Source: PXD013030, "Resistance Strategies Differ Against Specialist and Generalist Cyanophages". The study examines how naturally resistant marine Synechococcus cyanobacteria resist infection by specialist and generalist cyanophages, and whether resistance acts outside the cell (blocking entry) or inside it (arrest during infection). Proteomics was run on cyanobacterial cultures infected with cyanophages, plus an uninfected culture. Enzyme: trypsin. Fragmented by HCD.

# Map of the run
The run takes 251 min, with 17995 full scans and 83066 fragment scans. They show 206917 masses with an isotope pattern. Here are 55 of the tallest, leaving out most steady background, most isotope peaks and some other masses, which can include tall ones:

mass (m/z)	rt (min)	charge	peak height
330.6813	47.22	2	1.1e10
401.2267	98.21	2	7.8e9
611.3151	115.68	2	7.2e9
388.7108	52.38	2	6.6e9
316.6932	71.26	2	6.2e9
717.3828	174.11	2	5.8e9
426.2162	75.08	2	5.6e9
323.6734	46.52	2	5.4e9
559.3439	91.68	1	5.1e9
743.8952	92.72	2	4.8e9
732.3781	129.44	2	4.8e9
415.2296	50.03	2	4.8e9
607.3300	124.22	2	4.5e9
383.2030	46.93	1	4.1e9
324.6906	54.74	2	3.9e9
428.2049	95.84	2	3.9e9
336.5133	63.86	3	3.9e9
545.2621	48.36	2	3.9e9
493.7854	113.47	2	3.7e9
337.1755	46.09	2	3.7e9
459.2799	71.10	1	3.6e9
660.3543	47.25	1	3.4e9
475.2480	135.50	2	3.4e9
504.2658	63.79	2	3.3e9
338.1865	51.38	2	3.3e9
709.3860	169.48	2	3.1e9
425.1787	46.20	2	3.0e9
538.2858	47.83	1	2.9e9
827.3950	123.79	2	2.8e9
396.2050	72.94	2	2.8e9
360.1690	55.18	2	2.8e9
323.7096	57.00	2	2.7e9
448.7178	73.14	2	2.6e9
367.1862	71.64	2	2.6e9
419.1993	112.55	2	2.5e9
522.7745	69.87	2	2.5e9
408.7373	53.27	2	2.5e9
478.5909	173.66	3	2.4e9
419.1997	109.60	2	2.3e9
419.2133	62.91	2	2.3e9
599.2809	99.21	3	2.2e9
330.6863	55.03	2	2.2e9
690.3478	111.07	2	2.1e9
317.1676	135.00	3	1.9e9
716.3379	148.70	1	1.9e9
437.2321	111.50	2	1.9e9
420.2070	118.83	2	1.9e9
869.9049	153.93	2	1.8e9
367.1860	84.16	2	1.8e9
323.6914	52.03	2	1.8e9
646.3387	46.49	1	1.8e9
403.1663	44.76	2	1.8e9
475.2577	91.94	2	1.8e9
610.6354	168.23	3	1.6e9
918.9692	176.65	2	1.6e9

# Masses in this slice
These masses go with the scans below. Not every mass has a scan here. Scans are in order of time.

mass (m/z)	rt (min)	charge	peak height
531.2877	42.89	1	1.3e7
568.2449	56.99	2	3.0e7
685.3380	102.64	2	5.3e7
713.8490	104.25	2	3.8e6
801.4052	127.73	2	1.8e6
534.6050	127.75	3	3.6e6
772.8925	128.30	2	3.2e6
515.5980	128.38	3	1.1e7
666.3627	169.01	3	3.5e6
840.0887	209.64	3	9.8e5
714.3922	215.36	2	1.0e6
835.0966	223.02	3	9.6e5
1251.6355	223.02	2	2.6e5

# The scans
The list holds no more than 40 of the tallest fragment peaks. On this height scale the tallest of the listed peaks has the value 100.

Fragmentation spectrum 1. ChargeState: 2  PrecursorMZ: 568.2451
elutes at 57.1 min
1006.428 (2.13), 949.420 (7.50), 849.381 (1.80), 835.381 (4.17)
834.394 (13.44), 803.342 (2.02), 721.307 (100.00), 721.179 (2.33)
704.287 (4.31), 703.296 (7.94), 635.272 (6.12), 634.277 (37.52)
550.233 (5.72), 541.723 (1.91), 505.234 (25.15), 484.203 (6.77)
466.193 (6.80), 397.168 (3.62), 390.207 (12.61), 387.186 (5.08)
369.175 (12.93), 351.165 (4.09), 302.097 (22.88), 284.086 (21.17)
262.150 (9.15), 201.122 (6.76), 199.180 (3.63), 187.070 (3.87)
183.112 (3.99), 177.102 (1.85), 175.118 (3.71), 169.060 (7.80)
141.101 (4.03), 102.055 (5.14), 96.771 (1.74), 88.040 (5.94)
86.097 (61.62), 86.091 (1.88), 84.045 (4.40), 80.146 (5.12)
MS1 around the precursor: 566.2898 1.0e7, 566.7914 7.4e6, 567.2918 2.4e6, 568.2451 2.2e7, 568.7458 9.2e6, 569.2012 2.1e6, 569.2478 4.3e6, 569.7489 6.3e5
Fragment ions:
| m/z | ion |
|---|---|
| 175.118 | y1 +R |
| 262.150 | y2 +S |
| 390.207 | y3 +Q |
| 505.234 | y4 +D |
| 634.277 | y5 +E |
| 721.307 | y6 +S |
| 834.394 | y7 +L |
| 949.420 | y8 +D |
| 187.070 | b2 +EG |
| 302.097 | b3 +D |
| 703.296 | y6-H2O |
| 704.287 | y6-NH3 |
| 169.060 | b2-H2O |
| 284.086 | b3-H2O |
| 397.168 | b4-H2O |
| 484.203 | b5-H2O |
| 102.055 | a1 |
| 183.112 | int(LS-H2O) |
| 201.122 | int(LS) |
| 84.045 | imm. E-H2O |
| 86.097 | imm. L/I |
| 88.040 | imm. D |
Candidates:
- EGDLSEDQSR: 99%

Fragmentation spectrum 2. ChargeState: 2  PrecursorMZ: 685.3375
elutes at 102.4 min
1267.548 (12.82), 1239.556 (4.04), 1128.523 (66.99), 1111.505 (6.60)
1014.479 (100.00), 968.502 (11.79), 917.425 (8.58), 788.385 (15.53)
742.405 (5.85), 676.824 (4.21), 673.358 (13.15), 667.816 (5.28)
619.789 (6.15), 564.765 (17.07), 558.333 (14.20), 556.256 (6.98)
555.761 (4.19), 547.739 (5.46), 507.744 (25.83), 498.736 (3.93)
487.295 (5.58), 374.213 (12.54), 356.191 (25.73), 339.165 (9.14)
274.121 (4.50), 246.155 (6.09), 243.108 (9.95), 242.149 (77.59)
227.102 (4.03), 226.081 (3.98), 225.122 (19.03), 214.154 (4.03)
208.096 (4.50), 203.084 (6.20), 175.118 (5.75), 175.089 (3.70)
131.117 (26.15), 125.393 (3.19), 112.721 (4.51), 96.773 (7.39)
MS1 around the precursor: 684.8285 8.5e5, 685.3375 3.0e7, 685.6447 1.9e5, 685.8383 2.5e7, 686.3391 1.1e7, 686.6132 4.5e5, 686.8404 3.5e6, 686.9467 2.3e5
Fragment ions:
| m/z | ion |
|---|---|
| 175.118 | y1 +R |
| 246.155 | y2 +A |
| 374.213 | y3 +Q |
| 487.295 | y4 +I |
| 558.333 | y5 +A |
| 673.358 | y6 +D |
| 788.385 | y7 +D |
| 917.425 | y8 +E |
| 1014.479 | y9 +P |
| 507.744 | y9^2 |
| 1128.523 | y10 +N |
| 564.765 | y10^2 |
| 242.149 | b2 +LQ |
| 356.191 | b3 +N |
| 498.736 | y9-H2O^2 |
| 1111.505 | y10-NH3 |
| 555.761 | y10-H2O^2 |
| 556.256 | y10-NH3^2 |
| 1239.556 | y11-NH3 |
| 619.789 | y11-H2O^2 |
| 225.122 | b2-NH3 |
| 339.165 | b3-NH3 |
| 214.154 | a2 |
| 676.824 | parent-NH3^2 |
| 227.102 | int(PE) |
| 243.108 | int(QN) |
Candidates:
- LQNPEDDAIQAR: 99%

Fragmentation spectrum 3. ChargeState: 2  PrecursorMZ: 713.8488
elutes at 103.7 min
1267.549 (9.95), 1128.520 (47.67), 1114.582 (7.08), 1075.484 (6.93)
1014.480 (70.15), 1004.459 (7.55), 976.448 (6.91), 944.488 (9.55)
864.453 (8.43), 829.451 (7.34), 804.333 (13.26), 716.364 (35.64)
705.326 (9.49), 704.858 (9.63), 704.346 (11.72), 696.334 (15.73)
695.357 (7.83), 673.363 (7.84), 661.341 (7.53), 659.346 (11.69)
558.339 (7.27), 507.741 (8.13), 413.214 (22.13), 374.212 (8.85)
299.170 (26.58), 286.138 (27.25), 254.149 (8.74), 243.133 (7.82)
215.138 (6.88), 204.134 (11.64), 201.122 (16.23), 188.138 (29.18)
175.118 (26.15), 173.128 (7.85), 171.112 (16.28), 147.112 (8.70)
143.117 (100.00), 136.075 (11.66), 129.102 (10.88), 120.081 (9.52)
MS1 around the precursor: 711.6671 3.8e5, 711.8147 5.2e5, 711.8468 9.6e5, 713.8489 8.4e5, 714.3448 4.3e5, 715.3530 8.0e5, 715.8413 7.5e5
Against scan 2, this peptide measures about 57.02 Da heavier. The peaks in common include scan 2's y1, y3, y5, y6, y9, y9^2 and y10. Shifted by that mass: that scan's b2 to 299.170, b3 to 413.214.
Fragment ions:
| m/z | ion |
|---|---|
| 175.118 | y1 +R |
| 374.212 | y3 +QA |
| 558.339 | y5 +AI |
| 673.363 | y6 +D |
| 1014.480 | y9 +PED |
| 507.741 | y9^2 |
| 1128.520 | y10 +N |
| 171.112 | b1 +[Carbamidomethyl]-L |
| 299.170 | b2 +Q |
| 413.214 | b3 +N |
| 143.117 | a1 |
| 705.326 | parent-NH3^2 |
Candidates:
- [Carbamidomethyl]-LQNPEDDAIQAR: 90%

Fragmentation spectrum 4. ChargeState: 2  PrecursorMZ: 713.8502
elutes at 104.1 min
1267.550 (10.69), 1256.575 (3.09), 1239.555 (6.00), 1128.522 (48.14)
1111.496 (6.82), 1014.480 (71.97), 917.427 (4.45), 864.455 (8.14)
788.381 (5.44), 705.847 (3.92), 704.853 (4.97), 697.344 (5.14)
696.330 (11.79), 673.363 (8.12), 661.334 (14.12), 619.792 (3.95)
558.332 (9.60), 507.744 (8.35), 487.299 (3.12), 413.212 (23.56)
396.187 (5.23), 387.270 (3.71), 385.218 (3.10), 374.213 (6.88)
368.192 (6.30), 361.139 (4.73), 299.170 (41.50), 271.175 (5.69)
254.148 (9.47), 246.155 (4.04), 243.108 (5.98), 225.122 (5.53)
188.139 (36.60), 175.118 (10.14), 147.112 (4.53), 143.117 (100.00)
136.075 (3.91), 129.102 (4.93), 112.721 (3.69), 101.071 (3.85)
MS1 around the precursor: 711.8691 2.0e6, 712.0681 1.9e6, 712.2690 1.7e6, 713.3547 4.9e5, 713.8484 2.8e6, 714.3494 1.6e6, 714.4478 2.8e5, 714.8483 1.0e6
Same precursor as scan 3 and at about the same time. Recurring here: scan 3's b3, y1, y3, y5, y6, y9, y9^2 and y10.
Fragment ions:
| m/z | ion |
|---|---|
| 175.118 | y1 +R |
| 246.155 | y2 +A |
| 374.213 | y3 +Q |
| 487.299 | y4 +I |
| 558.332 | y5 +A |
| 673.363 | y6 +D |
| 788.381 | y7 +D |
| 917.427 | y8 +E |
| 1014.480 | y9 +P |
| 507.744 | y9^2 |
| 1128.522 | y10 +N |
| 1256.575 | y11 +Q |
| 299.170 | b2 +[Carbamidomethyl]-LQ |
| 413.212 | b3 +N |
| 1111.496 | y10-NH3 |
| 1239.555 | y11-NH3 |
| 619.792 | y11-H2O^2 |
| 396.187 | b3-NH3 |
| 143.117 | a1 |
| 271.175 | a2 |
| 385.218 | a3 |
| 243.108 | int(QN) |
| 101.071 | imm. Q |
Candidates:
- [Carbamidomethyl]-LQNPEDDAIQAR: 75%

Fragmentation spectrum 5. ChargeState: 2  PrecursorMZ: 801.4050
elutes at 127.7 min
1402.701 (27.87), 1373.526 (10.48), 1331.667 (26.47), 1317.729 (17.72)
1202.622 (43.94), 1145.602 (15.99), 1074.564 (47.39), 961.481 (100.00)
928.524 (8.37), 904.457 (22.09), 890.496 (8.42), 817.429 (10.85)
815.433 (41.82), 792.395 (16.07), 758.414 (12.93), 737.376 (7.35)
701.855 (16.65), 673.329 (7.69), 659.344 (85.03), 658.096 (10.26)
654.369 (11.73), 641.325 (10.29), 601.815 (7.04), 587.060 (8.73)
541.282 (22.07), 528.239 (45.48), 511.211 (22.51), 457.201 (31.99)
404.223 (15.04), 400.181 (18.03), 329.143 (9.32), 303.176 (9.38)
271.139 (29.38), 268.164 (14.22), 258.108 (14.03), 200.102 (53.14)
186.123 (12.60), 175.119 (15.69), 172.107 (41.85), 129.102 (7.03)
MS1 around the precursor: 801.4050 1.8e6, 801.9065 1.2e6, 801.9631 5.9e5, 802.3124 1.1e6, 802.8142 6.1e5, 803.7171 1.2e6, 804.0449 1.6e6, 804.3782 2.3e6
Fragment ions:
| m/z | ion |
|---|---|
| 175.119 | y1 +R |
| 303.176 | y3 +GA |
| 404.223 | y4 +T |
| 541.282 | y5 +H |
| 654.369 | y6 +I |
| 817.429 | y7 +Y |
| 904.457 | y8 +S |
| 961.481 | y9 +G |
| 1074.564 | y10 +I |
| 1145.602 | y11 +A |
| 1202.622 | y12 +G |
| 601.815 | y12^2 |
| 1331.667 | y13 +E |
| 1402.701 | y14 +A |
| 701.855 | y14^2 |
| 737.376 | y15^2 +A |
| 200.102 | b2 +[Carbamidomethyl]-AA |
| 271.139 | b3 +A |
| 400.181 | b4 +E |
| 457.201 | b5 +G |
| 528.239 | b6 +A |
| 641.325 | b7 +I |
| 172.107 | a2 |
| 792.395 | parent-H2O^2 |
| 258.108 | int(AEG) |
| 329.143 | int(AAEG) |
Candidates:
- [Carbamidomethyl]-AAAEGAIGSYIHTGAR: 85%

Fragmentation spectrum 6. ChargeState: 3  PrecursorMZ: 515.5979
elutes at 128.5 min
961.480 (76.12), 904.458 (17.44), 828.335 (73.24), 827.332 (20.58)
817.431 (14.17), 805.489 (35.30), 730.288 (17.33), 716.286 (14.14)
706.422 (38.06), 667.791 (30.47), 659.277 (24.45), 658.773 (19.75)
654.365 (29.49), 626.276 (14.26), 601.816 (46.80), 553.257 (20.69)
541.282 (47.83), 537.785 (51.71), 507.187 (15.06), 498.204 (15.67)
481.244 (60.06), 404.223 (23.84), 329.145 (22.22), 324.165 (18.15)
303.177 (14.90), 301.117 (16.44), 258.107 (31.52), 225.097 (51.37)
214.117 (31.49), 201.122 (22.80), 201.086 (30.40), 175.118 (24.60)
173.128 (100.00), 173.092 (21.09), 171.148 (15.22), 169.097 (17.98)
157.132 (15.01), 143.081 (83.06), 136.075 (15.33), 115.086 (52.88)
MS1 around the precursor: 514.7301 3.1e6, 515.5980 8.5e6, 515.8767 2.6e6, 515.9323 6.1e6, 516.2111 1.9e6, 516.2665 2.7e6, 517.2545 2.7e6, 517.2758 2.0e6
Against scan 5, this peptide measures about 57.02 Da lighter. Shared peaks include that scan's y3, y4, y5, y6, y7, y8, y9 and y12^2. Shifted by that mass: that scan's b2 to 143.081, b3 to 214.117.
Fragment ions:
| m/z | ion |
|---|---|
| 175.118 | y1 +R |
| 303.177 | y3 +GA |
| 404.223 | y4 +T |
| 541.282 | y5 +H |
| 654.365 | y6 +I |
| 817.431 | y7 +Y |
| 904.458 | y8 +S |
| 961.480 | y9 +G |
| 481.244 | y9^2 |
| 537.785 | y10^2 +I |
| 601.816 | y12^2 +GA |
| 143.081 | b2 +AA |
| 214.117 | b3 +A |
| 115.086 | a2 |
| 173.092 | int(AE-CO) |
| 201.086 | int(AE) |
| 258.107 | int(AEG) |
| 329.145 | int(AAEG) |
| 136.075 | imm. Y |
Candidates:
- AAAEGAIGSYIHTGAR: 99%

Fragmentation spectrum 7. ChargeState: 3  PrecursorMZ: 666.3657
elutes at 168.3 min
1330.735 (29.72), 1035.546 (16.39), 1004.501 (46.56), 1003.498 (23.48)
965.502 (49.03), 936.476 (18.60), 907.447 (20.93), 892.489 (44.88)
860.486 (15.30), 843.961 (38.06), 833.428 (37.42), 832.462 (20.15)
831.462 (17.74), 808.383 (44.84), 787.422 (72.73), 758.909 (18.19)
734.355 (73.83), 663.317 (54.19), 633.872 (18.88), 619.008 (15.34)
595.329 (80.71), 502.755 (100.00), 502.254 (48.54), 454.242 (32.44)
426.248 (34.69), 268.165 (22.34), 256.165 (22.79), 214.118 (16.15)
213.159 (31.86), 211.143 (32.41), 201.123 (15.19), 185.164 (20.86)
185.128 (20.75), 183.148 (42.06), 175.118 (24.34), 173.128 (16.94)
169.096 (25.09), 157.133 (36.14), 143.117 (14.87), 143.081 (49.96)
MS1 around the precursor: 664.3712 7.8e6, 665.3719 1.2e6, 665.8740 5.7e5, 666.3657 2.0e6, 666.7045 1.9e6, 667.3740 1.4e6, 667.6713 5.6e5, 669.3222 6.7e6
Fragment ions:
| m/z | ion |
|---|---|
| 808.383 | y8 |
| 936.476 | y9 +K |
| 1035.546 | y10 +V |
| 1330.735 | y13 +PVV |
| 758.909 | y14^2 +W |
| 787.422 | y15^2 +G |
| 843.961 | y16^2 +L |
| 892.489 | y17^2 +P |
| 595.329 | y17^3 |
| 619.008 | y18^3 +A |
| 143.081 | b2 +AA |
| 214.118 | b3 +A |
| 860.486 | y17-CH4SO^2 |
| 268.165 | int(PLG) |
| 454.242 | int(PLGW) |
Candidates:
- AAAPLGWPVVVKPVM[Oxidation]SSSGK: 90%

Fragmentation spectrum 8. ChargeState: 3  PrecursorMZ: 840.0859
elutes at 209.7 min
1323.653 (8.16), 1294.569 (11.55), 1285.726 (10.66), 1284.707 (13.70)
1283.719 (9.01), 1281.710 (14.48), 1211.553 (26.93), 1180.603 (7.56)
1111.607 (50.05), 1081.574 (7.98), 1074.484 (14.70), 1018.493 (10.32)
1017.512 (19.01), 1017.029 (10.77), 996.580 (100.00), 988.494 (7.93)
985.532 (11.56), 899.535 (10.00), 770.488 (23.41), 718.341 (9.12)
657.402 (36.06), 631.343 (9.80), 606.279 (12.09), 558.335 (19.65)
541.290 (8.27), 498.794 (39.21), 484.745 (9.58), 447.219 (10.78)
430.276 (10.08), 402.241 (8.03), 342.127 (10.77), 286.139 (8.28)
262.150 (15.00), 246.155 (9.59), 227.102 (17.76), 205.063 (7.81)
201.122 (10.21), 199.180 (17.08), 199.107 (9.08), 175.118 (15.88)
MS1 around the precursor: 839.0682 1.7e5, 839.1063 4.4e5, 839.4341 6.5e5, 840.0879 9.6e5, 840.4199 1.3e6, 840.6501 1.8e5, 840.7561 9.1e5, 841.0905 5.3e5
Fragment ions:
| m/z | ion |
|---|---|
| 175.118 | y1 +R |
| 246.155 | y2 +A |
| 430.276 | y4 +AI |
| 558.335 | y5 +Q |
| 657.402 | y6 +V |
| 770.488 | y7 +I |
| 899.535 | y8 +E |
| 996.580 | y9 +P |
| 498.794 | y9^2 |
| 1111.607 | y10 +D |
| 1281.710 | y12 +GI |
| 201.122 | b2 +LS |
| 718.341 | b7 |
| 1074.484 | b11 |
| 1294.569 | b13 +YG |
| 199.107 | int(PE-CO) |
| 205.063 | int(M[Oxidation]G) |
| 227.102 | int(PE) |
| 286.139 | int(GID) |
| 342.127 | int(DPE) |
Candidates:
- LSGEALM[Oxidation]GNQGYGIDPEIVQAIAR: 90%

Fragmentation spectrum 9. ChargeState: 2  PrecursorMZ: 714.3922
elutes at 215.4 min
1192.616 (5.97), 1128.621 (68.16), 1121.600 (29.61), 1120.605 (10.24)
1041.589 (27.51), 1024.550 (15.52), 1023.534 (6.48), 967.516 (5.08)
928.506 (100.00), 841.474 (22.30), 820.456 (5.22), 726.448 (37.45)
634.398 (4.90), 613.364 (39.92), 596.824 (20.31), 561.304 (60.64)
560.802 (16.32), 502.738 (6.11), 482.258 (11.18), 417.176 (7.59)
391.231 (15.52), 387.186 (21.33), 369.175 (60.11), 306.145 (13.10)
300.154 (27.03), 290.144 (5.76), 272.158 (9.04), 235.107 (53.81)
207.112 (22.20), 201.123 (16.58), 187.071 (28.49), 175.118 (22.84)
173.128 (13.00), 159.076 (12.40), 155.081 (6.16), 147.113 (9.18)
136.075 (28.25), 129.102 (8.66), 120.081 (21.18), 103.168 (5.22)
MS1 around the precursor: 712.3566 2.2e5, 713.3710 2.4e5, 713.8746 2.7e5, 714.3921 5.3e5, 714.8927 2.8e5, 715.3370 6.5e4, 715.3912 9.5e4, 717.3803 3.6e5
Fragment ions:
| m/z | ion |
|---|---|
| 175.118 | y1 +R |
| 290.144 | y2 +D |
| 613.364 | y5 +PLL |
| 726.448 | y6 +L |
| 841.474 | y7 +D |
| 928.506 | y8 +S |
| 1041.589 | y9 +I |
| 1128.621 | y10 +S |
| 187.071 | b2 +DA |
| 300.154 | b3 +I |
| 387.186 | b4 +S |
| 369.175 | b4-H2O |
| 482.258 | b5-H2O |
| 159.076 | a2 |
| 272.158 | a3 |
| 173.128 | int(IS-CO) |
| 201.123 | int(IS) |
Candidates:
- DAISISDLPLLDR: 99%

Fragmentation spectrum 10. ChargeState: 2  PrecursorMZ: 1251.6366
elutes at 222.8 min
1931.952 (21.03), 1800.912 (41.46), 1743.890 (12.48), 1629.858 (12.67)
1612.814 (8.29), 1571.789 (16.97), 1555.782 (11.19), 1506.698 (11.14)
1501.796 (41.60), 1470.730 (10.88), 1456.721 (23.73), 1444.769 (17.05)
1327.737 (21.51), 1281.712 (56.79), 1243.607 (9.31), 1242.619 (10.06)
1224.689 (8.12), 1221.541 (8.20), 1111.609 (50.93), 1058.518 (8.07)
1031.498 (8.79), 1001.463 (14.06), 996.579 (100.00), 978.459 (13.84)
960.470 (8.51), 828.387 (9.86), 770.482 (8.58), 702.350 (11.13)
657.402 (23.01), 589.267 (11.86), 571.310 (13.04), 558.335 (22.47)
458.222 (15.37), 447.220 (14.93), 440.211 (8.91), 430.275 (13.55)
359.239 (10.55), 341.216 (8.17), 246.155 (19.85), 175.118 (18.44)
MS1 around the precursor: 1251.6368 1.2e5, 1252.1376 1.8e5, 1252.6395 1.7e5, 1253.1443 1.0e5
Relative to scan 8, this peptide measures about 15.98 Da lighter. Recurring here: that scan's y2, y4, y5, y6, y7, y9, y10 and y12. Shifted by that mass: scan 8's b7 to 702.350.
Fragment ions:
| m/z | ion |
|---|---|
| 175.118 | y1 +R |
| 246.155 | y2 +A |
| 359.239 | y3 +I |
| 430.275 | y4 +A |
| 558.335 | y5 +Q |
| 657.402 | y6 +V |
| 770.482 | y7 +I |
| 996.579 | y9 +PE |
| 1111.609 | y10 +D |
| 1224.689 | y11 +I |
| 1281.712 | y12 +G |
| 1444.769 | y13 +Y |
| 1501.796 | y14 +G |
| 1629.858 | y15 +Q |
| 1743.890 | y16 +N |
| 1800.912 | y17 +G |
| 1931.952 | y18 +M |
| 458.222 | b5 |
| 571.310 | b6 +L |
| 702.350 | b7 +M |
| 1001.463 | b10 +GNQ |
| 1221.541 | b12 +GY |
| 1506.698 | b15 +GID |
| 1612.814 | y15-NH3 |
| 440.211 | b5-H2O |
| 1242.619 | parent-H2O^2 |
| 341.216 | int(IVQ) |
Candidates:
- LSGEALMGNQGYGIDPEIVQAIAR: 99%

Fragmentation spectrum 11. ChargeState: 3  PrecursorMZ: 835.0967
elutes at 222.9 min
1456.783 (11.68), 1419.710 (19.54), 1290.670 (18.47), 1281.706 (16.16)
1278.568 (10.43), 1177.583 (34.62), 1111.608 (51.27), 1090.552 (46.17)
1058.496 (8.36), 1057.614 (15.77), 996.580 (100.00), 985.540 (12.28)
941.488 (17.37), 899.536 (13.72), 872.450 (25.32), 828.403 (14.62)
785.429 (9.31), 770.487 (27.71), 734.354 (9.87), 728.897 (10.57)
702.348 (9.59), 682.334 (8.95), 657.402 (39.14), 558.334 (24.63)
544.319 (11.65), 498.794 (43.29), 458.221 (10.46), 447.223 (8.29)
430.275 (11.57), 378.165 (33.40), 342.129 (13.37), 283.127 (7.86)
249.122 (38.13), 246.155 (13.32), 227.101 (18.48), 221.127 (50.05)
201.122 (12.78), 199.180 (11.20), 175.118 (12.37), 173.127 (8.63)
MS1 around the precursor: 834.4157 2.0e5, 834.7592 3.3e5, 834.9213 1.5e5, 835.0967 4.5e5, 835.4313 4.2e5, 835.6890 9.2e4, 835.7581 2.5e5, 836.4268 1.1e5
Fragment ions:
| m/z | ion |
|---|---|
| 175.118 | y1 +R |
| 246.155 | y2 +A |
| 430.275 | y4 +AI |
| 558.334 | y5 +Q |
| 657.402 | y6 +V |
| 770.487 | y7 +I |
| 996.580 | y9 +PE |
| 498.794 | y9^2 |
| 1111.608 | y10 +D |
| 1281.706 | y12 +GI |
| 872.450 | y16^2 |
| 201.122 | b2 +LS |
| 458.221 | b5 +GEA |
| 702.348 | b7 +LM |
| 1058.496 | b11 |
| 1278.568 | b13 +YG |
| 173.127 | a2 |
| 227.101 | int(PE) |
| 342.129 | int(DPE) |
Candidates:
- LSGEALMGNQGYGIDPEIVQAIAR selected as M+1: 99%

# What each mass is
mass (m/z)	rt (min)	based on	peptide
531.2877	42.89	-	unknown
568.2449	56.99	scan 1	EGDLSEDQSR
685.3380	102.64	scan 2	LQNPEDDAIQAR
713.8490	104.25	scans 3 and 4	[Carbamidomethyl]-LQNPEDDAIQAR
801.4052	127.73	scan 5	[Carbamidomethyl]-AAAEGAIGSYIHTGAR
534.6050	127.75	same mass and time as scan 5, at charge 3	[Carbamidomethyl]-AAAEGAIGSYIHTGAR
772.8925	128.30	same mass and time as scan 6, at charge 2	AAAEGAIGSYIHTGAR
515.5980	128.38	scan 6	AAAEGAIGSYIHTGAR
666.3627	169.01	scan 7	AAAPLGWPVVVKPVM[Oxidation]SSSGK
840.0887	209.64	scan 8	LSGEALM[Oxidation]GNQGYGIDPEIVQAIAR
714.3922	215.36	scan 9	DAISISDLPLLDR
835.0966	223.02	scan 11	LSGEALMGNQGYGIDPEIVQAIAR selected as M+1
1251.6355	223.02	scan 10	LSGEALMGNQGYGIDPEIVQAIAR